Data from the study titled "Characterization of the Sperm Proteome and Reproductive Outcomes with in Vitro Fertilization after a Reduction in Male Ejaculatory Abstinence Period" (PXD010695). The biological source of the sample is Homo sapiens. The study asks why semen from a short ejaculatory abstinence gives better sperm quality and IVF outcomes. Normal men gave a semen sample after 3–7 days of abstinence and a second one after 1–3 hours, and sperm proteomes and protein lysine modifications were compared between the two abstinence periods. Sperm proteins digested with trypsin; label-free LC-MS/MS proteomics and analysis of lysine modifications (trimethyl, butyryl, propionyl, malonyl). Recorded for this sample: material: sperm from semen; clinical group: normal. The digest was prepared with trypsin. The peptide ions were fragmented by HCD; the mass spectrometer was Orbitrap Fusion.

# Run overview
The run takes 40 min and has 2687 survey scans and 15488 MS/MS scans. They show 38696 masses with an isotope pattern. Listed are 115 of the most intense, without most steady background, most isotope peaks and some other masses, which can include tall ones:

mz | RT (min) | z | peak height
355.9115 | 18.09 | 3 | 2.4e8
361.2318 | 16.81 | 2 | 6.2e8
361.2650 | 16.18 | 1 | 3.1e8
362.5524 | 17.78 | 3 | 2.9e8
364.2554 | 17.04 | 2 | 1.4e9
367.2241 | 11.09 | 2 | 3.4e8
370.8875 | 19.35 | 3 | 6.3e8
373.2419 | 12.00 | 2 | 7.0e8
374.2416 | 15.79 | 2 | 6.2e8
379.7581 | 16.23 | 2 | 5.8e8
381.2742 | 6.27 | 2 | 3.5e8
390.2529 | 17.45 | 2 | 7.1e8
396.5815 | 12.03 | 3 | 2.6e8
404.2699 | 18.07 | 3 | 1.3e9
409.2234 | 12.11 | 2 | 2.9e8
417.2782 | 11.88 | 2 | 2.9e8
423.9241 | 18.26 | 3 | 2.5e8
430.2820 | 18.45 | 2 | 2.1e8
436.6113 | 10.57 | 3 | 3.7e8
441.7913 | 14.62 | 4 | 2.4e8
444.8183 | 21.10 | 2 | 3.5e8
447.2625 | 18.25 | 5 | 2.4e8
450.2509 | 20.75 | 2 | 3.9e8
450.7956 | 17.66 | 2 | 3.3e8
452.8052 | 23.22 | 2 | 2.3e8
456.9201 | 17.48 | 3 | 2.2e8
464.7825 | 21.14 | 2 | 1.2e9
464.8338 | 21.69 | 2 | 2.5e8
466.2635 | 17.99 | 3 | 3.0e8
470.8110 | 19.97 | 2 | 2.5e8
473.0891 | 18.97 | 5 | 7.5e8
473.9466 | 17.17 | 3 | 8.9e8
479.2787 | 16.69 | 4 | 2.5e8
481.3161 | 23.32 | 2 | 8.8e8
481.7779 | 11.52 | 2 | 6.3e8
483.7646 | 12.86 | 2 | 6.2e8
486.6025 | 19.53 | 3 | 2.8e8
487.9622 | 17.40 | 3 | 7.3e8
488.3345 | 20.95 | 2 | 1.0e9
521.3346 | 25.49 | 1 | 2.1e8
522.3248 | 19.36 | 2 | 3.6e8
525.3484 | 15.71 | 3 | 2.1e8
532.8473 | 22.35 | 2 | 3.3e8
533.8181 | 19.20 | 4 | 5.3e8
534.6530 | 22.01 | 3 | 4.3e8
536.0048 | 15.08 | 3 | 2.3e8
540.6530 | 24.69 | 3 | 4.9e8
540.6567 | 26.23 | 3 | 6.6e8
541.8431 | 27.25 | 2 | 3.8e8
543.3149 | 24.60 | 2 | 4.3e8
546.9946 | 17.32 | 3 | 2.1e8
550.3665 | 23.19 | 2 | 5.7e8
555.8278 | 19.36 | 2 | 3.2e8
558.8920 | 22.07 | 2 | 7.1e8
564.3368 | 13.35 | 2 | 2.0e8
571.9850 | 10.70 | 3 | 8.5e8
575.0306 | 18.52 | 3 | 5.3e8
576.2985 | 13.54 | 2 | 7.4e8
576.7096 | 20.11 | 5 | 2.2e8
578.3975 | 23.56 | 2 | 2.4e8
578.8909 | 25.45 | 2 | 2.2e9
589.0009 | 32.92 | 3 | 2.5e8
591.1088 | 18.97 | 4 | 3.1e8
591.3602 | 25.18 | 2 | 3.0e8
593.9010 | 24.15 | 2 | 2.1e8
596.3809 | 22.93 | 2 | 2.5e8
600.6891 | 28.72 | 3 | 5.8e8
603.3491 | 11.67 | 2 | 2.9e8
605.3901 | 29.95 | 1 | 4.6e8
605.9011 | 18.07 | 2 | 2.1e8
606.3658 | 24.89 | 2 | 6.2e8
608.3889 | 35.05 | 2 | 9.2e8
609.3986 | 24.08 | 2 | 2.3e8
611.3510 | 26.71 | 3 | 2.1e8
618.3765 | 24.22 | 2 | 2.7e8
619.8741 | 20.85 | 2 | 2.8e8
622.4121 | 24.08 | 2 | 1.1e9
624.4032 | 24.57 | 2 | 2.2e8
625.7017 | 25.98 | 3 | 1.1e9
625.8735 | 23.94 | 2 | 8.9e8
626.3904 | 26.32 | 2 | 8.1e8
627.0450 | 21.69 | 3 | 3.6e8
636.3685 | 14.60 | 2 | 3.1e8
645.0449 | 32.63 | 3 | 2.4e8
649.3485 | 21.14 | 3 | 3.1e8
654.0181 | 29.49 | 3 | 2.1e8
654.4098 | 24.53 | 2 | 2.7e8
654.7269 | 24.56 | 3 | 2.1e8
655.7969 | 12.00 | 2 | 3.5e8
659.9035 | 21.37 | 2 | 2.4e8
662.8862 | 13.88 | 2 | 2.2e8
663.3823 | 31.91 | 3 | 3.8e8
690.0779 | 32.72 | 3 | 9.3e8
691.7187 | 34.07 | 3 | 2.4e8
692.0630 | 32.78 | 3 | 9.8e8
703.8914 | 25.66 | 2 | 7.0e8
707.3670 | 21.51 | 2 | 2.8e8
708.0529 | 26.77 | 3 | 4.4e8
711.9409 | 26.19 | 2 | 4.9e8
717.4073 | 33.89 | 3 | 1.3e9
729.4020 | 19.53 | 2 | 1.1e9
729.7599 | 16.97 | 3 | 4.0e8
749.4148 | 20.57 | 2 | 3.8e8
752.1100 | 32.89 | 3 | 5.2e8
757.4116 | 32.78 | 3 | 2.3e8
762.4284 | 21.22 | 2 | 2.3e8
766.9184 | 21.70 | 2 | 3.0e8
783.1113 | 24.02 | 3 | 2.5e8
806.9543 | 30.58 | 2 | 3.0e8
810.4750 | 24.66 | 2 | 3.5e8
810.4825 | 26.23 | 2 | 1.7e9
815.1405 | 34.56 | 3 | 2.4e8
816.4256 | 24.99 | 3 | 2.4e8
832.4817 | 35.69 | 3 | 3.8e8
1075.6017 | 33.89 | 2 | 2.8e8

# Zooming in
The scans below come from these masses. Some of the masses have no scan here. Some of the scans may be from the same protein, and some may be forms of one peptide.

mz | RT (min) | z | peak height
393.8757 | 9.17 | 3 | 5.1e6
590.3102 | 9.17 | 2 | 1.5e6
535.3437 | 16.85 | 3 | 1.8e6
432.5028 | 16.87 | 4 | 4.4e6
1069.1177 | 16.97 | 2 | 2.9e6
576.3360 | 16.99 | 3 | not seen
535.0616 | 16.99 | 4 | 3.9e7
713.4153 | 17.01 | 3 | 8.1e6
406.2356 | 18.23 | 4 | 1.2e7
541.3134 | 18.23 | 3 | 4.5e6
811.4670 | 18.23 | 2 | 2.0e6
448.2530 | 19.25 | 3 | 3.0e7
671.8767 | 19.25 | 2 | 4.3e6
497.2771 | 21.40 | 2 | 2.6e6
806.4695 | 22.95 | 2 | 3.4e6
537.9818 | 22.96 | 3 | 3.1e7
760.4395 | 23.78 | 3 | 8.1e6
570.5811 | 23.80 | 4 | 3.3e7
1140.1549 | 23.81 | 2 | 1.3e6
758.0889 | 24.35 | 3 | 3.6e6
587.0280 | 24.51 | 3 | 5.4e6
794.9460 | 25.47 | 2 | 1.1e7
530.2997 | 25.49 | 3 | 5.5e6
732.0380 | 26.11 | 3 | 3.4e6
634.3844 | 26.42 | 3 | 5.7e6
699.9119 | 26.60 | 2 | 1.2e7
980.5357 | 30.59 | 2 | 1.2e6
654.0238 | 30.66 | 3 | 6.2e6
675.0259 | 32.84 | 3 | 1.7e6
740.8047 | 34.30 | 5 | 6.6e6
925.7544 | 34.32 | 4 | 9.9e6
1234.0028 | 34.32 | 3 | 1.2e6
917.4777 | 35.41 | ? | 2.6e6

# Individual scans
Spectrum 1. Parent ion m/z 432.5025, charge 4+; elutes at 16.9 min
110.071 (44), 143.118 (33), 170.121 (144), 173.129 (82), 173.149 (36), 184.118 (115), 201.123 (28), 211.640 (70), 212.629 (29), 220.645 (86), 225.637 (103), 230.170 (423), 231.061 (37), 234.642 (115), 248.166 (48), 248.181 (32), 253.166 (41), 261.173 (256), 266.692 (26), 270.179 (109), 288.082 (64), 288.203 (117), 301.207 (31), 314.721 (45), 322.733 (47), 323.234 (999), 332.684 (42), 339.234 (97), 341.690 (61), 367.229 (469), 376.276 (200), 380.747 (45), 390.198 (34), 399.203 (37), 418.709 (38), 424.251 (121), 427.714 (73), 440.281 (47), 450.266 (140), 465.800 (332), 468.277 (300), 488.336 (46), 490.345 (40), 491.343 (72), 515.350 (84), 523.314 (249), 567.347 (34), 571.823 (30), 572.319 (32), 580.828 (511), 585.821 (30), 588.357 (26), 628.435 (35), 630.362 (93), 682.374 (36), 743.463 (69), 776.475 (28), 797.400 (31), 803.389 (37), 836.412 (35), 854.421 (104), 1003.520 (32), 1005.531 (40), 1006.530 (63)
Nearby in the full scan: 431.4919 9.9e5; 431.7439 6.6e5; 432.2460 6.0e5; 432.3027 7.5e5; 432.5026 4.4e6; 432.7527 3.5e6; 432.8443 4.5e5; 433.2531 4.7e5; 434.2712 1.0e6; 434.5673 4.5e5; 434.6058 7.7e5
Possible peptides:
- [+229.1629]-HTVDDGLDIRK[+229.1629] | 99%
Assigned peaks: y1 (376.28); y2(2+) (266.69); y3(2+) (323.23); y4(2+) (380.75); y6(2+) (465.80); y7(2+) (523.31); y8(2+) (580.83); y9(2+) (630.36); b1 (367.23); b1(2+) (184.12); b2 (468.28); b2(2+) (234.64); b3 (567.35); b4 (682.37); b4(2+) (341.69); b5 (797.40); b5(2+) (399.20); b6 (854.42); b6(2+) (427.71); y2-NH3 (515.35); y3-NH3 (628.44); y3-NH3(2+) (314.72); y4-NH3 (743.46); y8-H2O(2+) (571.82); y8-NH3(2+) (572.32); b2-H2O (450.27); b2-H2O(2+) (225.64); b4-H2O(2+) (332.68); b5-H2O(2+) (390.20); b6-H2O (836.41); b6-H2O(2+) (418.71); a1 (339.23); a2 (440.28); TV-CO internal (173.13); TV internal (201.12); DD internal (231.06); DDG internal (288.08); immonium H (110.07); intact tag (230.17)

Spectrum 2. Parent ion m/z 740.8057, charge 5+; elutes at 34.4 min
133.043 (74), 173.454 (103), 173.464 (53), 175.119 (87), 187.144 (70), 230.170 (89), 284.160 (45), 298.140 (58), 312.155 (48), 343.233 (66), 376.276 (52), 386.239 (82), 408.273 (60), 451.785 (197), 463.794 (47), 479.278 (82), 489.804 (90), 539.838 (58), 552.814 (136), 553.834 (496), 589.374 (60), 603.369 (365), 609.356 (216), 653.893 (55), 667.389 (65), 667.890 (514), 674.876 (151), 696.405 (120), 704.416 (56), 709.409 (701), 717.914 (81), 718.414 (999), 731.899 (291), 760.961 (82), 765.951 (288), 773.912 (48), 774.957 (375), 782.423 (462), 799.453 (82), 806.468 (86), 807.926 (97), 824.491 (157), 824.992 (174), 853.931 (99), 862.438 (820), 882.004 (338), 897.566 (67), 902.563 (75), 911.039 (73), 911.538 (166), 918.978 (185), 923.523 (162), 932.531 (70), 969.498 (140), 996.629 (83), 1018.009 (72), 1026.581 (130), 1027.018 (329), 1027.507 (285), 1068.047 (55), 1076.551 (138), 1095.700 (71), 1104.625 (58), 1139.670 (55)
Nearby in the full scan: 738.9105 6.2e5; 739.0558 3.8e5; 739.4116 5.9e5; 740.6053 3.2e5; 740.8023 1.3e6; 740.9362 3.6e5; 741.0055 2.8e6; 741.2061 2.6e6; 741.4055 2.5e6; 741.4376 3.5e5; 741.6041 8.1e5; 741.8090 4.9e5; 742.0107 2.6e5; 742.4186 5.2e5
Possible peptides:
- [+229.1629]-VK[+229.1629]EYQVETIVDTLC[+57.0215]TNMLSDK[+229.1629]EQLR | 99%
Assigned peaks: y1 (175.12); y5 (902.56); y5(2+) (451.79); y7 (1104.63); y7(2+) (552.81); y8(2+) (609.36); y9(2+) (674.88); y10(2+) (731.90); y11(2+) (782.42); y12(2+) (862.44); y13(2+) (918.98); y14(2+) (969.50); y15(2+) (1027.02); y16(2+) (1076.55); b3(2+) (408.27); b4(2+) (489.80); b5(2+) (553.83); b6(2+) (603.37); b7(2+) (667.89); b8(2+) (718.41); b9(2+) (774.96); b10(2+) (824.49); b11(2+) (882.00); b12(2+) (932.53); y11-NH3(2+) (773.91); y12-NH3(2+) (853.93); y15-H2O(2+) (1018.01); y16-NH3(2+) (1068.05); b8-H2O(2+) (709.41); b9-H2O(2+) (765.95); b12-H2O(2+) (923.52); immonium C(cam) (133.04); intact tag (230.17); b10(2+)+i (824.99)

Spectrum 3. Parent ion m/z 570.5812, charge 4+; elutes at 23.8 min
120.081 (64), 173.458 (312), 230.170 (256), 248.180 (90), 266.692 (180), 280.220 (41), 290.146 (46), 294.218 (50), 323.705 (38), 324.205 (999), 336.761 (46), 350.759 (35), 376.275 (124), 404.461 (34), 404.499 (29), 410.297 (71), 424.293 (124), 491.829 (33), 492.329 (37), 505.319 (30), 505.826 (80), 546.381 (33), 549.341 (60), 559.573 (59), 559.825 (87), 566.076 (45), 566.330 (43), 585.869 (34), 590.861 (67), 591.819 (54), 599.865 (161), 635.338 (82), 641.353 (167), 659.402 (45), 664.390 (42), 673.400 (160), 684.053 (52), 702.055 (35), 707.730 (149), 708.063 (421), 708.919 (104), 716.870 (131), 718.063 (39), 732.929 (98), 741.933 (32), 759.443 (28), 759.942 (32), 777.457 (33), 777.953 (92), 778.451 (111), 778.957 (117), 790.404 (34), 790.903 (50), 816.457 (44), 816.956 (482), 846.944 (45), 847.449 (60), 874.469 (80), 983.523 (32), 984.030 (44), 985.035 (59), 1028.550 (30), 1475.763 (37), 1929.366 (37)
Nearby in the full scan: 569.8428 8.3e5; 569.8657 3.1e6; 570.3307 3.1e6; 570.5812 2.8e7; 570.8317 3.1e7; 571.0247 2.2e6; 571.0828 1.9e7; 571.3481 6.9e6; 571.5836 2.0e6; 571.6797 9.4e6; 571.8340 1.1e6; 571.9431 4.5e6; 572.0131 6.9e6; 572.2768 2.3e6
Possible peptides:
- [+229.1629]-K[+229.1629]LFYSTFATDDRK[+229.1629] | 99%
Assigned peaks: y1 (376.28); y2(2+) (266.69); y3(2+) (324.21); y8(2+) (591.82); y9(2+) (635.34); y10(2+) (716.87); y11(2+) (790.40); y12(2+) (846.94); b1(2+) (294.22); b2(2+) (350.76); b3(2+) (424.29); b4(2+) (505.83); b5(2+) (549.34); b6(2+) (599.87); b7(2+) (673.40); b8(2+) (708.92); b9(2+) (759.44); b10(2+) (816.96); b11(2+) (874.47); b6-H2O(2+) (590.86); b7-H2O(2+) (664.39); parent-H2O(4+) (566.08); parent-NH3(4+) (566.33); immonium F (120.08); intact tag (230.17); b9(2+)+i (759.94); y11(2+)+i (790.90); y12(2+)+i (847.45)

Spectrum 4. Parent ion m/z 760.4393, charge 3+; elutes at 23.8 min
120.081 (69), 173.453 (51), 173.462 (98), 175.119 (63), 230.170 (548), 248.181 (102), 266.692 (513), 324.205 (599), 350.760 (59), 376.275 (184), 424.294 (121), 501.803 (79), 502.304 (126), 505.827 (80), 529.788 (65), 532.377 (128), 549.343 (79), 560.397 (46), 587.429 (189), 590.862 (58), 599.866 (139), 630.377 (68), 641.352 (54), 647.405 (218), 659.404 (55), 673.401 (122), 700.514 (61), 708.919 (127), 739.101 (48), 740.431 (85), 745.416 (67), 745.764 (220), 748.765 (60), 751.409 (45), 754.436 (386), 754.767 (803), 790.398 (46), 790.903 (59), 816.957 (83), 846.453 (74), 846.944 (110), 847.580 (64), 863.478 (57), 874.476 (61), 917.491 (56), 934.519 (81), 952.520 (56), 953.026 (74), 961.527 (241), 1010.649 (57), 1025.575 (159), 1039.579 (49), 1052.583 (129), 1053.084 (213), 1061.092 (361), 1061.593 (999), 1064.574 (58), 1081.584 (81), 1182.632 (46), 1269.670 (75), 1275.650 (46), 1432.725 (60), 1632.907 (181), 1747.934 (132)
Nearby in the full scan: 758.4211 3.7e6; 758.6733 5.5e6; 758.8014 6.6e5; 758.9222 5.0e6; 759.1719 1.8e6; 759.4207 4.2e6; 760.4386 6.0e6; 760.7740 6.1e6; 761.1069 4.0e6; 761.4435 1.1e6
Same neutral mass as scan 3, in a different charge state and at about the same time. Recurring here: that scan's b8(2+), b10(2+), b11(2+), y1, y2(2+), y3(2+), y11(2+) and y12(2+).
Possible peptides:
- [+229.1629]-K[+229.1629]LFYSTFATDDRK[+229.1629] | 99%
Assigned peaks: y1 (376.28); y2 (532.38); y2(2+) (266.69); y3 (647.41); y3(2+) (324.21); y5 (863.48); y6 (934.52); y7 (1081.58); y8 (1182.63); y9 (1269.67); y10 (1432.73); y11(2+) (790.40); y12(2+) (846.94); b1 (587.43); b2 (700.51); b2(2+) (350.76); b3 (847.58); b3(2+) (424.29); b4 (1010.65); b4(2+) (505.83); b5(2+) (549.34); b6(2+) (599.87); b7(2+) (673.40); b8(2+) (708.92); b10 (1632.91); b10(2+) (816.96); b11 (1747.93); b11(2+) (874.48); b12(2+) (952.52); y3-NH3 (630.38); y5-NH3 (846.45); y6-NH3 (917.49); b6-H2O(2+) (590.86); parent-H2O(3+) (754.44); parent-NH3(3+) (754.77); immonium F (120.08); intact tag (230.17); y11(2+)+i (790.90); b12(2+)+i (953.03)

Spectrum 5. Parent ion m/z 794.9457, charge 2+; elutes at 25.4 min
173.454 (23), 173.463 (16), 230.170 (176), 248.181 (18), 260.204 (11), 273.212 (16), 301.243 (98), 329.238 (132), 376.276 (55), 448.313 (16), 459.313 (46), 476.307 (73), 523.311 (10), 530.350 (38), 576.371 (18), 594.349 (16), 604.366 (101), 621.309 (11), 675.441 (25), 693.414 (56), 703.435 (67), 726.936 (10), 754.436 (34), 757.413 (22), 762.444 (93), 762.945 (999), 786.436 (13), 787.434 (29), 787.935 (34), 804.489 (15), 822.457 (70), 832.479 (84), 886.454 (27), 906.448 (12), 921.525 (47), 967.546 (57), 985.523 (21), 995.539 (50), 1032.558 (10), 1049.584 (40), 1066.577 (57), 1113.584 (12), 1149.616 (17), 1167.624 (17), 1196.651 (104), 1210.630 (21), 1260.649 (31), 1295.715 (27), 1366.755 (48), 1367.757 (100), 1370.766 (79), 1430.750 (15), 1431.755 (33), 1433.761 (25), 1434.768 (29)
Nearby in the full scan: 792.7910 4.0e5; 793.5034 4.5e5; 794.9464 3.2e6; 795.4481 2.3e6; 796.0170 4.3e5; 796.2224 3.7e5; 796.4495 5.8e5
Possible peptides:
- [+229.1629]-VFQVEYAM[+15.9949]K[+229.1629] | 99%
Assigned peaks: y1 (376.28); y2 (523.31); y3 (594.35); y4 (757.41); y5 (886.45); y6 (985.52); y7 (1113.58); y8 (1260.65); b1 (329.24); b2 (476.31); b3 (604.37); b4 (703.44); b5 (832.48); b6 (995.54); b7 (1066.58); y2-CH4SO (459.31); y3-CH4SO (530.35); y4-CH4SO (693.41); y5-CH4SO (822.46); y6-CH4SO (921.53); y7-CH4SO (1049.58); y8-CH4SO (1196.65); b8-CH4SO (1149.62); a1 (301.24); a2 (448.31); a3 (576.37); a4 (675.44); a6 (967.55); parent-CH4SO(2+) (762.95); parent-NH3(2+) (786.44); intact tag (230.17)

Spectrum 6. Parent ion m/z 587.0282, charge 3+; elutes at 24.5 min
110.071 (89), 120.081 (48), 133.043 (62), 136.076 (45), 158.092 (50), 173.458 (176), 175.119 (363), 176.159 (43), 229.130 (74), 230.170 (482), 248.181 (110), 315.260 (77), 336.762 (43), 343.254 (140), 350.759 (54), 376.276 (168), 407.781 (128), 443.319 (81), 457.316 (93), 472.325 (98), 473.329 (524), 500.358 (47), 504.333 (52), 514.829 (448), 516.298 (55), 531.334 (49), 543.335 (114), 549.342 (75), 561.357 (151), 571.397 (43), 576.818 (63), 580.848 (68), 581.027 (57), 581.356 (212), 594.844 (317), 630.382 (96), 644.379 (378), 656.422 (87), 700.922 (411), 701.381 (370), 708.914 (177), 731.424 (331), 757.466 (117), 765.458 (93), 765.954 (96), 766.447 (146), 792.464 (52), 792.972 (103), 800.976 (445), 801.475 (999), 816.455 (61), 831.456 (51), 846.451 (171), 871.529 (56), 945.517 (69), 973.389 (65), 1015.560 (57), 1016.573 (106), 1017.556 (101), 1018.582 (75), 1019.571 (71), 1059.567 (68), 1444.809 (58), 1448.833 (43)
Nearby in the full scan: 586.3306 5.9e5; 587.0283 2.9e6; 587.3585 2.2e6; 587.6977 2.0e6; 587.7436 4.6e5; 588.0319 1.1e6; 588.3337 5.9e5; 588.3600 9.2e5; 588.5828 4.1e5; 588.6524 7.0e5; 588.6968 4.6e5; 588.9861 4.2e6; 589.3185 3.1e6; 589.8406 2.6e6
Possible peptides:
- [+229.1629]-IK[+229.1629]NVDC[+57.0215]VLLAR | 99%
Assigned peaks: y1 (175.12); y4 (472.33); y5 (571.40); y6 (731.42); y7 (846.45); y8 (945.52); y9 (1059.57); y10(2+) (708.91); b1 (343.25); b2(2+) (350.76); b3(2+) (407.78); b4(2+) (457.32); b5(2+) (514.83); b6(2+) (594.84); b7(2+) (644.38); b8(2+) (700.92); b9(2+) (757.47); y1-NH3 (158.09); y2-NH3 (229.13); a1 (315.26); parent-H2O(3+) (581.03); parent-NH3(3+) (581.36); immonium C(cam) (133.04); intact tag (230.17)

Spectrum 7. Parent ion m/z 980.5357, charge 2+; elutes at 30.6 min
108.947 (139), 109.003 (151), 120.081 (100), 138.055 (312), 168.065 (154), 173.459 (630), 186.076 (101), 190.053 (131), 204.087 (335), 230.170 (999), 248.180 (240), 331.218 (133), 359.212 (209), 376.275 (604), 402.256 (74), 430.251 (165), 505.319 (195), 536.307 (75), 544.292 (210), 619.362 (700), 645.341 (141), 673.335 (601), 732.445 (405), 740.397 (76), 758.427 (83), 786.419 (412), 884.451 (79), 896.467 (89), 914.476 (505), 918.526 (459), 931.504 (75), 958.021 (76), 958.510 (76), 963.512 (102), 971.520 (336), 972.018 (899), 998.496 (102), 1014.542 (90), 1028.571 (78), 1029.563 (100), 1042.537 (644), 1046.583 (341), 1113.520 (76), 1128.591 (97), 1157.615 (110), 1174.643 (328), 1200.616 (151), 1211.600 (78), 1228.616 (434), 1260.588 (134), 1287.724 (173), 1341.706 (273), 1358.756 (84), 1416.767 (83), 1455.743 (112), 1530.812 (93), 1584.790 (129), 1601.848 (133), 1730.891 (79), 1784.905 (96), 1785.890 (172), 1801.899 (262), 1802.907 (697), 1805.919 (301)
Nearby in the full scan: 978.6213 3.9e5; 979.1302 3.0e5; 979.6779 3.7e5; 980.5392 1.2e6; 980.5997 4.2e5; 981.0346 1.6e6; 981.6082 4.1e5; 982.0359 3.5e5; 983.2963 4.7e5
Possible peptides:
- [+229.1629]-EANELQQWINEK[+229.1629] | 99%
Assigned peaks: y1 (376.28); y2 (505.32); y3 (619.36); y4 (732.45); y5 (918.53); y6 (1046.58); y7 (1174.64); y8 (1287.72); y9 (1416.77); y10 (1530.81); y11 (1601.85); b1 (359.21); b2 (430.25); b3 (544.29); b4 (673.34); b5 (786.42); b6 (914.48); b7 (1042.54); b8 (1228.62); b9 (1341.71); b10 (1455.74); b11 (1584.79); y6-H2O (1028.57); y6-NH3 (1029.56); y7-NH3 (1157.62); b6-H2O (896.47); b8-NH3 (1211.60); a1 (331.22); a2 (402.26); a4 (645.34); a5 (758.43); a7 (1014.54); a8 (1200.62); parent-H2O(2+) (971.52); parent-NH3(2+) (972.02); intact tag (230.17)

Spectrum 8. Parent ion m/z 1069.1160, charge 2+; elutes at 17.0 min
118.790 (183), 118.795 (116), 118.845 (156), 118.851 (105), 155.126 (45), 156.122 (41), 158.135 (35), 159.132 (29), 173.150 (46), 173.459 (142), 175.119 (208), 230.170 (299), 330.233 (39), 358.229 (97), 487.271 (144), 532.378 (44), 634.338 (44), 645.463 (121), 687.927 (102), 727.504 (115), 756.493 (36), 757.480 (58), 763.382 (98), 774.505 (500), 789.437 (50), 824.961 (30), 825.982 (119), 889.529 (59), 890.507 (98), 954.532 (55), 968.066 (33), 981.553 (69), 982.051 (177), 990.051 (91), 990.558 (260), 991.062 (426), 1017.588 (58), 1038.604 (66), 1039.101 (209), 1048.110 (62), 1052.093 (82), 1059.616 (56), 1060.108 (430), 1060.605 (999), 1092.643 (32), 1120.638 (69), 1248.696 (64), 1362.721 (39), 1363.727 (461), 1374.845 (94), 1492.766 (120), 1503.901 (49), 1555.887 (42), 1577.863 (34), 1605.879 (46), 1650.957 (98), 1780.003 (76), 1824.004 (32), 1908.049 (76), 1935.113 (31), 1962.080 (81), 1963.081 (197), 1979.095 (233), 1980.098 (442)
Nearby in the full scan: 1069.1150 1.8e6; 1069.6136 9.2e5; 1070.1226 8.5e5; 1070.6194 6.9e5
Possible peptides:
- [+229.1629]-QEFEK[+229.1629]QDELK[+229.1629]R | 99%
Assigned peaks: y1 (175.12); y2 (532.38); y3 (645.46); y4 (774.51); y5 (889.53); y6 (1017.59); y7 (1374.85); y7(2+) (687.93); y8 (1503.90); y9 (1650.96); y9(2+) (825.98); y10 (1780.00); y10(2+) (890.51); b1 (358.23); b2 (487.27); b3 (634.34); b4 (763.38); b5 (1120.64); b6 (1248.70); b7 (1363.73); b8 (1492.77); b10(2+) (982.05); y4-H2O (756.49); y4-NH3 (757.48); a1 (330.23); a5 (1092.64); parent-H2O(2+) (1060.11); parent-NH3(2+) (1060.61); intact tag (230.17)

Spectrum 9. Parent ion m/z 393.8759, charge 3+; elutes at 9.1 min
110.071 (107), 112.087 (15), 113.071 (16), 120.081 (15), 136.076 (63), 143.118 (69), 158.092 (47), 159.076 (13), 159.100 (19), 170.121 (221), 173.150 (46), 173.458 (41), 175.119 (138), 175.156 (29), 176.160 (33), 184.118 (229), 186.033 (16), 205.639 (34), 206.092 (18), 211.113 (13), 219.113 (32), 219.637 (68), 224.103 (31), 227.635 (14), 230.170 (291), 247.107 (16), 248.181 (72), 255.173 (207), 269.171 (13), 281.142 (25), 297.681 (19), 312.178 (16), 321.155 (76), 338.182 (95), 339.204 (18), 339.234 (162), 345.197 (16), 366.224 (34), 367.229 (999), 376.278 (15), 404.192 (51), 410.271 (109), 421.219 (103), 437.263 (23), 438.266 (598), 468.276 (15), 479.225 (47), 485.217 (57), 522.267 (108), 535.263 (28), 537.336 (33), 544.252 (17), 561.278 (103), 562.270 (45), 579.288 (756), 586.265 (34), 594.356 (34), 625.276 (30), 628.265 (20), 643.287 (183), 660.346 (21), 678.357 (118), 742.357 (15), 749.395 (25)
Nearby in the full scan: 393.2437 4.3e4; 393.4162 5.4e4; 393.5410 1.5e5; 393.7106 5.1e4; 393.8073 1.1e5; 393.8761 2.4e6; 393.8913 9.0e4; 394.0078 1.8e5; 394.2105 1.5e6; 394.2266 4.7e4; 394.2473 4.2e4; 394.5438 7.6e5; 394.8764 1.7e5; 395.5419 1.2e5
Possible peptides:
- [+229.1629]-HAVGTM[+15.9949]YR | 99%
Assigned peaks: y1 (175.12); y2 (338.18); y3 (485.22); y4 (586.27); y5 (643.29); y6 (742.36); b1 (367.23); b1(2+) (184.12); b2 (438.27); b2(2+) (219.64); b3 (537.34); b3(2+) (269.17); b4 (594.36); b4(2+) (297.68); y1-NH3 (158.09); y2-NH3 (321.16); y3-CH4SO (421.22); y4-CH4SO (522.27); y5-CH4SO (579.29); y5-H2O (625.28); y6-CH4SO (678.36); y7-CH4SO (749.40); b5-H2O(2+) (339.20); a1 (339.23); a2 (410.27); GT internal (159.08); immonium H (110.07); immonium R-NH3 (112.09); immonium Y (136.08); intact tag (230.17)

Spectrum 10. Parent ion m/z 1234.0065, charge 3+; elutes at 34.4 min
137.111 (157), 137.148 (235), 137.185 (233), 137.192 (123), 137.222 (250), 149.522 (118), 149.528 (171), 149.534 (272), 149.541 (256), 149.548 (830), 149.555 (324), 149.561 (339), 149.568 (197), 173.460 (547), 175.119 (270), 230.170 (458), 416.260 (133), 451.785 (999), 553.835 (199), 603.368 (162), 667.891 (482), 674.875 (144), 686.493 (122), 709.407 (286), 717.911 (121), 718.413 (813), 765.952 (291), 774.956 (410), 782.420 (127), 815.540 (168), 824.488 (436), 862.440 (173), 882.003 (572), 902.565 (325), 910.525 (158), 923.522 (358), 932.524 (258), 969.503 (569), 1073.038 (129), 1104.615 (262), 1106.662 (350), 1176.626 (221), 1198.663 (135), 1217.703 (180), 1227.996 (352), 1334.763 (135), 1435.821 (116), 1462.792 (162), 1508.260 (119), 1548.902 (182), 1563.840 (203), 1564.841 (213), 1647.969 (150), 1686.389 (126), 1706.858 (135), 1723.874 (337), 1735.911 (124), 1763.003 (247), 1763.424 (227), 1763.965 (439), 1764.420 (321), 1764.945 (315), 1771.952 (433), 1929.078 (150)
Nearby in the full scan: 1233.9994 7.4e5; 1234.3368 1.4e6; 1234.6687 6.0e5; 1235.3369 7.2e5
Same neutral mass as scan 2, at another charge and at about the same time. The peaks in common include scan 2's y1, y5, y5(2+), y7, y9(2+), y11(2+), y12(2+) and y14(2+).
Possible peptides:
- [+229.1629]-VK[+229.1629]EYQVETIVDTLC[+57.0215]TNMLSDK[+229.1629]EQLR | 99%
Assigned peaks: y1 (175.12); y3 (416.26); y5 (902.57); y5(2+) (451.79); y7 (1104.62); y8 (1217.70); y9(2+) (674.88); y10 (1462.79); y11 (1563.84); y11(2+) (782.42); y12 (1723.87); y12(2+) (862.44); y14(2+) (969.50); y24(2+) (1686.39); b2 (686.49); b3 (815.54); b5 (1106.66); b5(2+) (553.84); b6(2+) (603.37); b7 (1334.76); b7(2+) (667.89); b8 (1435.82); b8(2+) (718.41); b9 (1548.90); b9(2+) (774.96); b10 (1647.97); b10(2+) (824.49); b11 (1763.00); b11(2+) (882.00); b12(2+) (932.52); b16(2+) (1176.63); b24(2+) (1763.42); y12-NH3 (1706.86); b8-H2O(2+) (709.41); b9-H2O(2+) (765.95); b12-H2O(2+) (923.52); parent-H2O(3+) (1228.00); intact tag (230.17); y11+i (1564.84)

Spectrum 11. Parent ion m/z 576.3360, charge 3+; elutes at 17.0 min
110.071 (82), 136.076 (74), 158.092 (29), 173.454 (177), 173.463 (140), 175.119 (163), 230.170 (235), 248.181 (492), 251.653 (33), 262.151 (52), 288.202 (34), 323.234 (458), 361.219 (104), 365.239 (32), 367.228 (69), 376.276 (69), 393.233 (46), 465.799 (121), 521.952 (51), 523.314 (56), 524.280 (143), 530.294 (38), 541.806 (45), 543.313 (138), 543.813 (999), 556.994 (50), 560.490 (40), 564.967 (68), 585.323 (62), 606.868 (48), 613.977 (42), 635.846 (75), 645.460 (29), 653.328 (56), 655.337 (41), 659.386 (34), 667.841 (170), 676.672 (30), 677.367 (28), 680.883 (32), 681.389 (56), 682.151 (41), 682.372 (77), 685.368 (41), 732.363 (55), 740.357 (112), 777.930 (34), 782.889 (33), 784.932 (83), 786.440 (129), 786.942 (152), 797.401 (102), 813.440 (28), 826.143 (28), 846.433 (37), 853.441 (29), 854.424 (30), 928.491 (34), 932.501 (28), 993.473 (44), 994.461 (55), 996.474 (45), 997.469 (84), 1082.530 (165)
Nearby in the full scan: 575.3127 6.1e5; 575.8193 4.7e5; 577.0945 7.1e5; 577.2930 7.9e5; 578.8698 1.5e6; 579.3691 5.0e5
The same neutral mass as scan 1, at another charge and at about the same time. Recurring here: scan 1's b1, b4, b5, b6, y1, y3(2+), y6(2+) and y7(2+).
Possible peptides:
- [+229.1629]-HTVDDGLDIRK[+229.1629] | 99%
Assigned peaks: y1 (376.28); y3 (645.46); y3(2+) (323.23); y6(2+) (465.80); y7(2+) (523.31); y10(2+) (680.88); b1 (367.23); b4 (682.37); b5 (797.40); b6 (854.42); b8 (1082.53); b10-NH3(2+) (667.84); immonium H (110.07); intact tag (230.17)

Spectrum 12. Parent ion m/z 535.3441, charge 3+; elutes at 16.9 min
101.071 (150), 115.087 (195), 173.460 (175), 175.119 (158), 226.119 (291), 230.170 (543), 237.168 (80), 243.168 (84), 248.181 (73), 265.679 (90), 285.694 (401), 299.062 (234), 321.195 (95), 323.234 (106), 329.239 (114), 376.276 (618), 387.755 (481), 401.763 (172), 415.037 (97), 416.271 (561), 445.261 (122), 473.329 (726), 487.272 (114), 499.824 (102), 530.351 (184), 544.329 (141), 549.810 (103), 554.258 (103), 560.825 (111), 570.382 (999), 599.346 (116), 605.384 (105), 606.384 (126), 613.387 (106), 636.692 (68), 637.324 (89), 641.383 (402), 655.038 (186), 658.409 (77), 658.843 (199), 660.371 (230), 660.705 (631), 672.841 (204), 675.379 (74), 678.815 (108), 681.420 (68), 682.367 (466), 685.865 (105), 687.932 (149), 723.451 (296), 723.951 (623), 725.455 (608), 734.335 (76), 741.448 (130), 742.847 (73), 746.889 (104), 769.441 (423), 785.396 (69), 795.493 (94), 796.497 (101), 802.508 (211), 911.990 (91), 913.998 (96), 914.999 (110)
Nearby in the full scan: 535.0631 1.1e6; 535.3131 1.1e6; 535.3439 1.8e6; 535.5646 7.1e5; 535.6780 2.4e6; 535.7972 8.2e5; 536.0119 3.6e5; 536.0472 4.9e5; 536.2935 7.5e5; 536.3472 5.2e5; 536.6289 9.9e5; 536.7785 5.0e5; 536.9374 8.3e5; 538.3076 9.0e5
Possible peptides:
- [+229.1629]-SQK[+229.1629]PVMVK[+229.1629] | 90%
Assigned peaks: y1 (376.28); y3 (606.38); b2 (445.26); b3(2+) (401.76); b5(2+) (499.82); parent(2+) (802.51); immonium Q (101.07); intact tag (230.17)

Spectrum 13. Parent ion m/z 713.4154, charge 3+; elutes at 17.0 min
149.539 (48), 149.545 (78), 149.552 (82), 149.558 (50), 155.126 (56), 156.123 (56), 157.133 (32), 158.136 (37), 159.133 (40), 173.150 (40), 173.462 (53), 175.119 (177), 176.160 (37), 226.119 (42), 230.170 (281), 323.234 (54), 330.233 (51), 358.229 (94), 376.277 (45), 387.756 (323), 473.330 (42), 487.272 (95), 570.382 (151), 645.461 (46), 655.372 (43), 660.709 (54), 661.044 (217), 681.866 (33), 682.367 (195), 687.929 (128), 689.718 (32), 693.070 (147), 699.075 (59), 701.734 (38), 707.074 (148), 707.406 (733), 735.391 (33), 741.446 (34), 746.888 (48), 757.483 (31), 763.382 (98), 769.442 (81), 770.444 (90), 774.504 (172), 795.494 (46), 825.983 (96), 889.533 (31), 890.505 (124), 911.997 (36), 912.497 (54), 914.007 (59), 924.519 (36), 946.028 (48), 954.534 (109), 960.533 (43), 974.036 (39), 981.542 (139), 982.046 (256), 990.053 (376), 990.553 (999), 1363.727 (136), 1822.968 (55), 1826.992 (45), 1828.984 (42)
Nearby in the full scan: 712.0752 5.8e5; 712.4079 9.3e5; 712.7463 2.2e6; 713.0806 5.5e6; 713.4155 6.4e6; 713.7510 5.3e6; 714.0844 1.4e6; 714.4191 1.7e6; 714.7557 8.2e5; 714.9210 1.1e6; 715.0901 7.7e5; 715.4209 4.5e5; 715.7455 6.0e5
Possible peptides:
- [+229.1629]-QEFEK[+229.1629]QDELK[+229.1629]R selected as M+1 | 99%
Assigned peaks: y1 (175.12); y3 (645.46); y3(2+) (323.23); y4 (774.50); y4(2+) (387.76); y5 (889.53); y7(2+) (687.93); y9(2+) (825.98); y10(2+) (890.51); b1 (358.23); b2 (487.27); b4 (763.38); b7 (1363.73); b7(2+) (682.37); b8(2+) (746.89); y4-NH3 (757.48); a1 (330.23); a4 (735.39); parent-H2O(3+) (707.07); parent-NH3(3+) (707.41); intact tag (230.17)

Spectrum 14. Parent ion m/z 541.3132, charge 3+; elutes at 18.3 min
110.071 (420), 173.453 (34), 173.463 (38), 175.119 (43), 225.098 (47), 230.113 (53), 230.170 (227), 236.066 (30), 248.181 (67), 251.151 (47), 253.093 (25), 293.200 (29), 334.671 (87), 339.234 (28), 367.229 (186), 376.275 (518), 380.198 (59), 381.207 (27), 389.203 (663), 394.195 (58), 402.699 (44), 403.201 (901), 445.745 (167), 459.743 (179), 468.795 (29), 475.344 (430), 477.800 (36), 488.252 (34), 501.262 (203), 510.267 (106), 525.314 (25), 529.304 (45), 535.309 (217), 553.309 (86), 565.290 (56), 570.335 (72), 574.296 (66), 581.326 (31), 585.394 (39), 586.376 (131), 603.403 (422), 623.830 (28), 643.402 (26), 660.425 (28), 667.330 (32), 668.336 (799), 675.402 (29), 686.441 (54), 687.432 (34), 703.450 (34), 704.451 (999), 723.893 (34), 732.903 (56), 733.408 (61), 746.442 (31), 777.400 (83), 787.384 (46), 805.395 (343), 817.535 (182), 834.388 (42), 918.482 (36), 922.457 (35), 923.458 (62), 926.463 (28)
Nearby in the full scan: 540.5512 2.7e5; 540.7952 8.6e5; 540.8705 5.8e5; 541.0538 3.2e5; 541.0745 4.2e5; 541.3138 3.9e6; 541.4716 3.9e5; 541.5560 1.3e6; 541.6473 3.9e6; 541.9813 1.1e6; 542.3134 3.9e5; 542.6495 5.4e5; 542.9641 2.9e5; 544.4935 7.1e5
Possible peptides:
- [+229.1629]-HWDHLTQVK[+229.1629] | 99%
Assigned peaks: y1 (376.28); y2 (475.34); y3 (603.40); y4 (704.45); y5 (817.54); y6(2+) (477.80); y7(2+) (535.31); b1 (367.23); b2 (553.31); b3 (668.34); b3(2+) (334.67); b4 (805.40); b4(2+) (403.20); b5 (918.48); b5(2+) (459.74); b6(2+) (510.27); b7(2+) (574.30); b8(2+) (623.83); y3-H2O (585.39); y3-NH3 (586.38); y4-H2O (686.44); y6-H2O(2+) (468.80); b4-H2O (787.38); b4-H2O(2+) (394.20); b6-H2O(2+) (501.26); b7-H2O(2+) (565.29); a1 (339.23); a2 (525.31); a4 (777.40); DH-CO internal (225.10); TQ internal (230.11); HL internal (251.15); DH internal (253.09); immonium H (110.07); intact tag (230.17)

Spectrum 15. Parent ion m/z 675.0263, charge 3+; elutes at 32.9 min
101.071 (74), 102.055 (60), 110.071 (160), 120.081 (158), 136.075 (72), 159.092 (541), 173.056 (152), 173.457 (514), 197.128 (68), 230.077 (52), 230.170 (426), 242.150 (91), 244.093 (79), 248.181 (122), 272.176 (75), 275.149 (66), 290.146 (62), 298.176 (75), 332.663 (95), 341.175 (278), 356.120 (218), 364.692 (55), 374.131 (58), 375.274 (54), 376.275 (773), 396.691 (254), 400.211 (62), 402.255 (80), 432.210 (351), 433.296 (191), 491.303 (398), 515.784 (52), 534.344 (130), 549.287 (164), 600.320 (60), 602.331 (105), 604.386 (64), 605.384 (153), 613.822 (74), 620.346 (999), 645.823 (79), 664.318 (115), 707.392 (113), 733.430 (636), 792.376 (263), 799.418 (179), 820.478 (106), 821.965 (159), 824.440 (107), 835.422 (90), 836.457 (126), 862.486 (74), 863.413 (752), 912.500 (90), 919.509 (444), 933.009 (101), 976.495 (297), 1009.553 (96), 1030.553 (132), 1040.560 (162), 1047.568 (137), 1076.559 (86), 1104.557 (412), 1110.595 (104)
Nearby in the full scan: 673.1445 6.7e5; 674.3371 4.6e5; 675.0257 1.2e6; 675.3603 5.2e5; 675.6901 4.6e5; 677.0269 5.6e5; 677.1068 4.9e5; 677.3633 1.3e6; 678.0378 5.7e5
Possible peptides:
- [+229.1629]-TAM[+15.9949]DQALQWLEDK[+229.1629] | 99%
Assigned peaks: y1 (376.28); y2 (491.30); y3 (620.35); y4 (733.43); y5 (919.51); y6 (1047.57); b2 (402.26); b3 (549.29); b4 (664.32); b5 (792.38); b6 (863.41); b7 (976.50); b8 (1104.56); y3-H2O (602.33); b4-CH4SO (600.32); b6-CH4SO (799.42); b7-CH4SO (912.50); b8-CH4SO (1040.56); a6 (835.42); a8 (1076.56); LQ internal (242.15); DQ internal (244.09); immonium Q (101.07); immonium E (102.06); immonium W (159.09); intact tag (230.17)

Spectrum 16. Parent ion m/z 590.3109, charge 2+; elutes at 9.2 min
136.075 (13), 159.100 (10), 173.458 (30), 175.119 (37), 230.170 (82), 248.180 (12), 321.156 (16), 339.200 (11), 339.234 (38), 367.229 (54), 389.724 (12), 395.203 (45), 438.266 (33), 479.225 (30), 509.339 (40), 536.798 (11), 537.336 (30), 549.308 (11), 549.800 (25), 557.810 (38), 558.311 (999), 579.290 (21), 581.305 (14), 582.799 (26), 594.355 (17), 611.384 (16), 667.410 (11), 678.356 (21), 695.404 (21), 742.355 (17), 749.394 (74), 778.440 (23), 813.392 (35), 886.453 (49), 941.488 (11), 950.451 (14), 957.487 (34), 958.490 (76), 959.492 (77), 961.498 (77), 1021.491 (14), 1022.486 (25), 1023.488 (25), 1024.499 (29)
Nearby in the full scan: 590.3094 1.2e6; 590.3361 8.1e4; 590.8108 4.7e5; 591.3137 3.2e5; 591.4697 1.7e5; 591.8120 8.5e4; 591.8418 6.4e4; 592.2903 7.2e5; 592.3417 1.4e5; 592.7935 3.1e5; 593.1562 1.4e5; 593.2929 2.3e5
The same neutral mass as scan 9, in a different charge state and at about the same time. Recurring here: that scan's b1, b2, b3, b4, y1 and y6.
Possible peptides:
- [+229.1629]-HAVGTM[+15.9949]YR | 99%
Assigned peaks: y1 (175.12); y6 (742.36); y7 (813.39); b1 (367.23); b2 (438.27); b3 (537.34); b4 (594.36); b5 (695.40); y2-NH3 (321.16); y5-CH4SO (579.29); y6-CH4SO (678.36); y7-CH4SO (749.39); b5-H2O(2+) (339.20); b6-CH4SO (778.44); a1 (339.23); a3 (509.34); a5 (667.41); parent-CH4SO(2+) (558.31); parent-H2O(2+) (581.31); immonium Y (136.08); intact tag (230.17)

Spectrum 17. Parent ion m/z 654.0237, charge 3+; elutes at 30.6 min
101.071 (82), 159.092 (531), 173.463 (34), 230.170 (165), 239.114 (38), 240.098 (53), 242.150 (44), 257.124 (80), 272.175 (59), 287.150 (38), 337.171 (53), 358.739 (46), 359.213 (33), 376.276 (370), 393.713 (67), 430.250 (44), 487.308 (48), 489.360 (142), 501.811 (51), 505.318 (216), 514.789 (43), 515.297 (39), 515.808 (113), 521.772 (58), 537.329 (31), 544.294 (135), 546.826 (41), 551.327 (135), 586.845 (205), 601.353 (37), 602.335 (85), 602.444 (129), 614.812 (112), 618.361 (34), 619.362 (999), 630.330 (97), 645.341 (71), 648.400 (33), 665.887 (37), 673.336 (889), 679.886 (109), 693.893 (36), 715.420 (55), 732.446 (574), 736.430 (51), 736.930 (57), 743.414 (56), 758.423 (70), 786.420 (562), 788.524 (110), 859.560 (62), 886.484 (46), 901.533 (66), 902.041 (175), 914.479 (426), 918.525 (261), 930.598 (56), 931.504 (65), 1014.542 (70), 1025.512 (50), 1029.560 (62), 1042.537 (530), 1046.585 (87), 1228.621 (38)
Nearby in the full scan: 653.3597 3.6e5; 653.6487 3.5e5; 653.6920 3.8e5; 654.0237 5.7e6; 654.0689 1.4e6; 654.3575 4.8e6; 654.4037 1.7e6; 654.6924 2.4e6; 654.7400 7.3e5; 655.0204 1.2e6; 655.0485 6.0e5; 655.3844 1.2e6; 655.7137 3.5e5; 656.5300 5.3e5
Same neutral mass as scan 7, in a different charge state and at about the same time. The peaks in common include that scan's b7, b8, y1, y2, y3, y4, y5 and y6.
Possible peptides:
- [+229.1629]-EANELQQWINEK[+229.1629] | 99%
Assigned peaks: y1 (376.28); y2 (505.32); y3 (619.36); y4 (732.45); y5 (918.53); y6 (1046.59); b1 (359.21); b2 (430.25); b3 (544.29); b4 (673.34); b5 (786.42); b6 (914.48); b7 (1042.54); b8 (1228.62); y2-H2O (487.31); y3-H2O (601.35); y3-NH3 (602.34); y4-NH3 (715.42); y6-NH3 (1029.56); y6-H2O(2+) (514.79); b7-NH3 (1025.51); a4 (645.34); a5 (758.42); a6 (886.48); a7 (1014.54); LQ internal (242.15); QQ internal (257.12); immonium Q (101.07); immonium W (159.09); intact tag (230.17)
Probable second peptide in the scan: [+229.1629]-K[+229.1629]EWQAAWLLK[+229.1629] (3+, m/z 654.07): y2 (489.36); y3 (602.44); y4 (788.52); y5 (859.56); y6 (930.60)

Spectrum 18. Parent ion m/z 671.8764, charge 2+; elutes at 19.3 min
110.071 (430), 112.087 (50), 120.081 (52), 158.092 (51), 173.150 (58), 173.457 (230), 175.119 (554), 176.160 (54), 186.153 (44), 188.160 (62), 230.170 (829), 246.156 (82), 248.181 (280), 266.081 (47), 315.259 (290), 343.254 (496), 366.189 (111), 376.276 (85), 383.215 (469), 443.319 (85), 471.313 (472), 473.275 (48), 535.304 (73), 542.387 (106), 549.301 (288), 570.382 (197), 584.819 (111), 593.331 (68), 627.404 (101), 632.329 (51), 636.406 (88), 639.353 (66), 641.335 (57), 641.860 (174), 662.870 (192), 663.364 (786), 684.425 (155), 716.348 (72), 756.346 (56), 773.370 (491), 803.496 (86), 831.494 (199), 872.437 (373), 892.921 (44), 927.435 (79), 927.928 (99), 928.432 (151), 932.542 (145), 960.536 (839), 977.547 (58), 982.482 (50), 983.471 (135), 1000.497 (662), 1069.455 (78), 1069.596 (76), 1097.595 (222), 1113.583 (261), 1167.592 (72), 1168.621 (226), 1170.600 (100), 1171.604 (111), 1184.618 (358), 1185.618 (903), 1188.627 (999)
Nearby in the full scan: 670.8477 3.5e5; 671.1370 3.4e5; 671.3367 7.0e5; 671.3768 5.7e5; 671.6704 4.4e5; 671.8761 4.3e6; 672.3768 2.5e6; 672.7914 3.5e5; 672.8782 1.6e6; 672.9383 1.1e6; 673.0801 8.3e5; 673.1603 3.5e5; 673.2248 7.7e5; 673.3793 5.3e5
Possible peptides:
- [+229.1629]-LQVGGFEHAR | 99%
Assigned peaks: y1 (175.12); y2 (246.16); y3 (383.22); y6 (716.35); y7 (773.37); y8 (872.44); y9 (1000.50); b1 (343.25); b2 (471.31); b3 (570.38); b4 (627.40); b5 (684.43); b6 (831.49); b7 (960.54); b8 (1097.60); b8(2+) (549.30); b9 (1168.62); b9(2+) (584.82); y1-NH3 (158.09); y3-NH3 (366.19); y7-NH3 (756.35); y9-H2O (982.48); y9-NH3 (983.47); a1 (315.26); a2 (443.32); a3 (542.39); a6 (803.50); a7 (932.54); a8 (1069.60); parent-H2O(2+) (662.87); parent-NH3(2+) (663.36); immonium H (110.07); immonium R-NH3 (112.09); immonium F (120.08); intact tag (230.17)

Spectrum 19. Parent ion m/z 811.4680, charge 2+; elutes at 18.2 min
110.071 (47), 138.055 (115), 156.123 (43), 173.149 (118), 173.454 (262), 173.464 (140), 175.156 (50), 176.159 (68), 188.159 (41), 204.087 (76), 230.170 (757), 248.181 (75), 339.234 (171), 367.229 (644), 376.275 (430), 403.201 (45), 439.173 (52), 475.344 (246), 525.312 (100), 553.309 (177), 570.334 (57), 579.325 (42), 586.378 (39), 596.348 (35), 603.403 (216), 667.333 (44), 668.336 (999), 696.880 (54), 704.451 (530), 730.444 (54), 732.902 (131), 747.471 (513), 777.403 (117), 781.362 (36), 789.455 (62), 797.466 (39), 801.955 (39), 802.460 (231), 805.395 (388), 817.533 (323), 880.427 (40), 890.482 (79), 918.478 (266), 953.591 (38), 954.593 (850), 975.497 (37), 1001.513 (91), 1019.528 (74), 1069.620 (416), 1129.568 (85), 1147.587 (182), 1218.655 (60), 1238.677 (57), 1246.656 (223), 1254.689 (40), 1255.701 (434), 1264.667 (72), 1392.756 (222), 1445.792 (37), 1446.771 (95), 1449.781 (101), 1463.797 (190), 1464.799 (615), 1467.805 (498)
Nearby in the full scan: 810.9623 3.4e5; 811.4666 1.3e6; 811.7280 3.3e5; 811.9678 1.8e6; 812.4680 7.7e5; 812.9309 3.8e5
Same neutral mass as scan 14, in a different charge state and at about the same time. Recurring here: scan 14's b4, b4(2+), b5, y1, y2, y3, y4 and y5.
Possible peptides:
- [+229.1629]-HWDHLTQVK[+229.1629] | 99%
Assigned peaks: y1 (376.28); y2 (475.34); y3 (603.40); y4 (704.45); y5 (817.53); y6 (954.59); y7 (1069.62); y8 (1255.70); b1 (367.23); b2 (553.31); b3 (668.34); b4 (805.40); b4(2+) (403.20); b5 (918.48); b6 (1019.53); b7 (1147.59); b8 (1246.66); y3-NH3 (586.38); y8-NH3 (1238.68); b6-H2O (1001.51); b7-H2O (1129.57); a1 (339.23); a2 (525.31); a4 (777.40); a5 (890.48); a8 (1218.66); parent-H2O(2+) (802.46); WDH internal (439.17); immonium H (110.07); intact tag (230.17)

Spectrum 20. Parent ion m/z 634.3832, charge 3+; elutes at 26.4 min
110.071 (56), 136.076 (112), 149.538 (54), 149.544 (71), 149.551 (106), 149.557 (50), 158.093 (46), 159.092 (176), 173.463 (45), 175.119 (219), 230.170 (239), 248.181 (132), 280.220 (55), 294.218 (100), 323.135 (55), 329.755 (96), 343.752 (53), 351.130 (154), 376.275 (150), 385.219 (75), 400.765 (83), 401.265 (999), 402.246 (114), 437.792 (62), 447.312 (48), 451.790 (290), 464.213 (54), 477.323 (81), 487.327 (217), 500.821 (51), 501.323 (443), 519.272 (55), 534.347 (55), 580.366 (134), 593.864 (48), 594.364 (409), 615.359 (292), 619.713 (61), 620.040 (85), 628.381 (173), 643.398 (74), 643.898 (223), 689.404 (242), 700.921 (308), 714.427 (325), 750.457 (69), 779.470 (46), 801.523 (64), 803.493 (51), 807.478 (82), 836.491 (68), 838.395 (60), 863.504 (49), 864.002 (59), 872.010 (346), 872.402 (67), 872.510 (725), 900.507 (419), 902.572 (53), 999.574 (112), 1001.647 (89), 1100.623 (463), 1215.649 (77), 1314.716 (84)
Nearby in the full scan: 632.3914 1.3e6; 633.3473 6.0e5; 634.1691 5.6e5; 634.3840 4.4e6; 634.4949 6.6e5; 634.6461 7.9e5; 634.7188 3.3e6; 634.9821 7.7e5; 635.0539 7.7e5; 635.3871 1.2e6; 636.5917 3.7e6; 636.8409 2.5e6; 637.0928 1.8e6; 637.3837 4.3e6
Possible peptides:
- [+229.1629]-K[+229.1629]VDTVWVNVGGLR | 99%
Assigned peaks: y1 (175.12); y4 (402.25); y6 (615.36); y7 (714.43); y8 (900.51); y9 (999.57); y10 (1100.62); y11 (1215.65); y12 (1314.72); b1(2+) (294.22); b2(2+) (343.75); b3 (801.52); b3(2+) (401.27); b4 (902.57); b4(2+) (451.79); b5 (1001.65); b6(2+) (594.36); b7(2+) (643.90); b8(2+) (700.92); b9(2+) (750.46); b11(2+) (807.48); y1-NH3 (158.09); y4-NH3 (385.22); parent-H2O(3+) (628.38); immonium W (159.09); intact tag (230.17)

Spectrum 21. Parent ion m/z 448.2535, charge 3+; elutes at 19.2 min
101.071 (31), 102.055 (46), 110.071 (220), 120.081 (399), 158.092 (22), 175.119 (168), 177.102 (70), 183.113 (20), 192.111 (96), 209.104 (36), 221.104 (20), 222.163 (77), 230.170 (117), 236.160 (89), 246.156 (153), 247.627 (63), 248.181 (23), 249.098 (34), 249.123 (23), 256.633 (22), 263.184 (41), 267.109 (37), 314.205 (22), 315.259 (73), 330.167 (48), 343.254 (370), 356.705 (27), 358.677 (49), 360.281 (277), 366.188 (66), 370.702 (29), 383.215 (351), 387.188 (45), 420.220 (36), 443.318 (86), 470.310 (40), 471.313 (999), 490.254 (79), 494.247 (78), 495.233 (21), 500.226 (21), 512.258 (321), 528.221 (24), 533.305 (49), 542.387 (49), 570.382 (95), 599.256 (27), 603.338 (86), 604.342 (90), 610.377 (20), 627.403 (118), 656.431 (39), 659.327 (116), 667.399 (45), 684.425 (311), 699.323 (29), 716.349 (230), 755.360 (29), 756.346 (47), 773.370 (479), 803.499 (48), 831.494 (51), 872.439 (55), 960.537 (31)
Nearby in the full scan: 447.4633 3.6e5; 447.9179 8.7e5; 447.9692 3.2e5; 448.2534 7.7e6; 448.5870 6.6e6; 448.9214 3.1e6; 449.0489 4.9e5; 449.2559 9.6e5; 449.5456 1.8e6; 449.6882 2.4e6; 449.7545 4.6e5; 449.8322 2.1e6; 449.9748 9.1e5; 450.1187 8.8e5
The same neutral mass as scan 18, in a different charge state and at about the same time. Shared peaks include that scan's b6, b7, y1, y2, y3, y6, y7 and y8.
Possible peptides:
- [+229.1629]-LQVGGFEHAR | 99%
Assigned peaks: y1 (175.12); y2 (246.16); y3 (383.22); y3(2+) (192.11); y4 (512.26); y4(2+) (256.63); y5 (659.33); y5(2+) (330.17); y6 (716.35); y6(2+) (358.68); y7 (773.37); y7(2+) (387.19); y8 (872.44); b1 (343.25); b2 (471.31); b3 (570.38); b4 (627.40); b5 (684.43); b6 (831.49); b7 (960.54); y1-NH3 (158.09); y3-NH3 (366.19); y4-H2O (494.25); y4-NH3 (495.23); y4-H2O(2+) (247.63); y6-NH3 (699.32); y7-H2O (755.36); y7-NH3 (756.35); b4-NH3 (610.38); b5-NH3 (667.40); a1 (315.26); a2 (443.32); a3 (542.39); a5 (656.43); a6 (803.50); HA internal (209.10); EH-H2O internal (249.10); EH internal (267.11); immonium Q (101.07); immonium E (102.06); immonium H (110.07); immonium F (120.08); intact tag (230.17)

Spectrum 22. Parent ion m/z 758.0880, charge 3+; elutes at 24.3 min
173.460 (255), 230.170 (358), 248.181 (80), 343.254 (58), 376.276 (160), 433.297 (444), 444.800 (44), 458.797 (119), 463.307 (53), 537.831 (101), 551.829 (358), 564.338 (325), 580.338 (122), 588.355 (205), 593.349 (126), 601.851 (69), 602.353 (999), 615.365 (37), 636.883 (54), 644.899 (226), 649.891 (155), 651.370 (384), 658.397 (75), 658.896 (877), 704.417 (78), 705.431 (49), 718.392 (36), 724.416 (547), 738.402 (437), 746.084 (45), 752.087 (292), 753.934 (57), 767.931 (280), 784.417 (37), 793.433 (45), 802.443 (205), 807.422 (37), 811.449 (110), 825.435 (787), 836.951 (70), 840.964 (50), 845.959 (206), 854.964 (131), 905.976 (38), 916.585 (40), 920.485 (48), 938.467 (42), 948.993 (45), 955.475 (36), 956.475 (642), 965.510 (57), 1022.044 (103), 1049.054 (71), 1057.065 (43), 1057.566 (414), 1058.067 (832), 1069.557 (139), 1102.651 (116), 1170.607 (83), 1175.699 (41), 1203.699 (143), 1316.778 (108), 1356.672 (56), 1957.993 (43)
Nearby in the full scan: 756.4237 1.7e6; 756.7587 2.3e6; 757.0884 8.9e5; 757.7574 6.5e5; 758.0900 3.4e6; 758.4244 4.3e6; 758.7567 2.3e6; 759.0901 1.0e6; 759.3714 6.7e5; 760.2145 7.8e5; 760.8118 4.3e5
Possible peptides:
- [+229.1629]-LK[+229.1629]SEGETIMSSSMGK[+229.1629] | 99%
Assigned peaks: y1 (376.28); y2 (433.30); y3 (564.34); y4 (651.37); y5 (738.40); y6 (825.44); y7 (956.48); y8 (1069.56); y9 (1170.61); y11 (1356.67); y14(2+) (965.51); b1 (343.25); b4 (916.59); b4(2+) (458.80); b6 (1102.65); b6(2+) (551.83); b7 (1203.70); b7(2+) (602.35); b8 (1316.78); b8(2+) (658.90); b9(2+) (724.42); b10(2+) (767.93); b11(2+) (811.45); b12(2+) (854.96); b13(2+) (920.49); b14(2+) (948.99); y6-H2O (807.42); y7-H2O (938.47); b7-H2O(2+) (593.35); b8-H2O(2+) (649.89); b11-H2O(2+) (802.44); b12-H2O(2+) (845.96); a7 (1175.70); parent-H2O(3+) (752.09); intact tag (230.17)

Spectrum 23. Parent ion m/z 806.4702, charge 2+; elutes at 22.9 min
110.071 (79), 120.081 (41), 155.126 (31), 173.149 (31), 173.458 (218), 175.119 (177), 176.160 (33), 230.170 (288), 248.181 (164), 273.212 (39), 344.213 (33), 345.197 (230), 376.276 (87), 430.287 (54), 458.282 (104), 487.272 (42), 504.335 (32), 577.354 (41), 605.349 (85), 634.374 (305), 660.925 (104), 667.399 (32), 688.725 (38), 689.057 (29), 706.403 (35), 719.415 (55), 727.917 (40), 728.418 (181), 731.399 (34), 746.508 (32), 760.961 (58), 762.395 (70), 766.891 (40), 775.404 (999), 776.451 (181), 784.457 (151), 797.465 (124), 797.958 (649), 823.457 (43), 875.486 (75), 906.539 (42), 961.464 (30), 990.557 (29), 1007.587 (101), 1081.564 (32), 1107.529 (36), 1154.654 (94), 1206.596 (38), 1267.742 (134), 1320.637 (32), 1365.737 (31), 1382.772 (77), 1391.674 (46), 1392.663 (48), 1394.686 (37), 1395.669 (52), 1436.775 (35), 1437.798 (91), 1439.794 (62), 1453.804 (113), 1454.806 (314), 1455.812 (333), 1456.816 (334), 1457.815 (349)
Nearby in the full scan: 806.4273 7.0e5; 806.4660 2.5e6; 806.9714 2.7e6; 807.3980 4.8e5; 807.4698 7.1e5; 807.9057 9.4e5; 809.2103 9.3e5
Possible peptides:
- [+229.1629]-DLFTC[+57.0215]TIK[+229.1629]R | 99%
Assigned peaks: y1 (175.12); y4 (746.51); y5 (906.54); y6 (1007.59); y7 (1154.65); y8 (1267.74); y8(2+) (634.37); b1 (345.20); b2 (458.28); b3 (605.35); b4 (706.40); b8(2+) (719.42); y6-NH3 (990.56); a2 (430.29); a3 (577.35); parent-H2O(2+) (797.47); parent-NH3(2+) (797.96); immonium F (120.08); intact tag (230.17)

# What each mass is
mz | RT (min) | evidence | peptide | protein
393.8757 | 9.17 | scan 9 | [+229.1629]-HAVGTM[+15.9949]YR | SLC25A19
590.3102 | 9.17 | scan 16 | [+229.1629]-HAVGTM[+15.9949]YR | SLC25A19
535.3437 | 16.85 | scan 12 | [+229.1629]-SQK[+229.1629]PVMVK[+229.1629] | RPL28
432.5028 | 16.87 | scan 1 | [+229.1629]-HTVDDGLDIRK[+229.1629] | CAND1
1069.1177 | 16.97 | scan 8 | [+229.1629]-QEFEK[+229.1629]QDELK[+229.1629]R | CAND1 (or a close relative)
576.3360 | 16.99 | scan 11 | [+229.1629]-HTVDDGLDIRK[+229.1629] | CAND1
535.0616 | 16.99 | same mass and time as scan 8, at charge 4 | [+229.1629]-QEFEK[+229.1629]QDELK[+229.1629]R | CAND1 (or a close relative)
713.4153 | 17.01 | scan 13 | [+229.1629]-QEFEK[+229.1629]QDELK[+229.1629]R selected as M+1 | CAND1 (or a close relative)
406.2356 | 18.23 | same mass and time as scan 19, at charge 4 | [+229.1629]-HWDHLTQVK[+229.1629] | ECHS1
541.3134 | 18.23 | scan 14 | [+229.1629]-HWDHLTQVK[+229.1629] | ECHS1
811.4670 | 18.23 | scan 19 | [+229.1629]-HWDHLTQVK[+229.1629] | ECHS1
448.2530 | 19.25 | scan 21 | [+229.1629]-LQVGGFEHAR | SLC25A19
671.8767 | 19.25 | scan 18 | [+229.1629]-LQVGGFEHAR | SLC25A19
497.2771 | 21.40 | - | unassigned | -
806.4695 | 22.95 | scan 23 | [+229.1629]-DLFTC[+57.0215]TIK[+229.1629]R | CAND1
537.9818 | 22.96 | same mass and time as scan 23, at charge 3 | [+229.1629]-DLFTC[+57.0215]TIK[+229.1629]R | CAND1
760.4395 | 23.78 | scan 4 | [+229.1629]-K[+229.1629]LFYSTFATDDRK[+229.1629] | ECHS1
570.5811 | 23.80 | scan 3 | [+229.1629]-K[+229.1629]LFYSTFATDDRK[+229.1629] | ECHS1
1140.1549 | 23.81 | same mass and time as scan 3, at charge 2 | [+229.1629]-K[+229.1629]LFYSTFATDDRK[+229.1629] | ECHS1
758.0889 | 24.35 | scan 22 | [+229.1629]-LK[+229.1629]SEGETIMSSSMGK[+229.1629] | ARCN1
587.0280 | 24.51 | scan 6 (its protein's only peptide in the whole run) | [+229.1629]-IK[+229.1629]NVDC[+57.0215]VLLAR | MTAP (rests on one peptide)
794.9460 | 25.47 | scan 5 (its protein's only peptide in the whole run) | [+229.1629]-VFQVEYAM[+15.9949]K[+229.1629] | PSMA3 (rests on one peptide)
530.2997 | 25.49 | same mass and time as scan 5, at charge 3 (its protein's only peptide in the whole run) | [+229.1629]-VFQVEYAM[+15.9949]K[+229.1629] | PSMA3 (rests on one peptide)
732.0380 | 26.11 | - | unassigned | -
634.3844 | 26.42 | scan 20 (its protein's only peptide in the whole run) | [+229.1629]-K[+229.1629]VDTVWVNVGGLR | THUMPD3 (rests on one peptide)
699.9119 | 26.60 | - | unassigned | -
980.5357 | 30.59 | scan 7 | [+229.1629]-EANELQQWINEK[+229.1629] | SPTAN1
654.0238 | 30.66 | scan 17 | [+229.1629]-EANELQQWINEK[+229.1629] | SPTAN1
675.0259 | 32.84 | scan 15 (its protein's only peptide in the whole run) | [+229.1629]-TAM[+15.9949]DQALQWLEDK[+229.1629] | GSTT2B (or a close relative) (rests on one peptide)
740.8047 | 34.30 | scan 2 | [+229.1629]-VK[+229.1629]EYQVETIVDTLC[+57.0215]TNMLSDK[+229.1629]EQLR | CAND1
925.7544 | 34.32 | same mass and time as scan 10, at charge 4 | [+229.1629]-VK[+229.1629]EYQVETIVDTLC[+57.0215]TNMLSDK[+229.1629]EQLR | CAND1
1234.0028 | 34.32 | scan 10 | [+229.1629]-VK[+229.1629]EYQVETIVDTLC[+57.0215]TNMLSDK[+229.1629]EQLR | CAND1
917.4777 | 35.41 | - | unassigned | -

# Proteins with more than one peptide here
- Scans 1, 2, 8, 10, 11, 13 and 23: 4 peptides of Cullin-associated NEDD8-dissociated protein 1 (CAND1, Q86VP6). These scans cover residues 79-103, 567-575, 1073-1083 and 1164-1174 of its 1230 residues. 1 of the peptides could also come from a close relative.
- Scans 3, 4, 14 and 19: 2 peptides of Enoyl-CoA hydratase, mitochondrial (ECHS1, P30084). These scans cover residues 119-127 and 261-273 of its 290 residues.
- Scans 9, 16, 18 and 21: 2 peptides of Mitochondrial thiamine pyrophosphate carrier (SLC25A19, Q9HC21). These scans cover residues 160-167 and 244-253 of its 320 residues.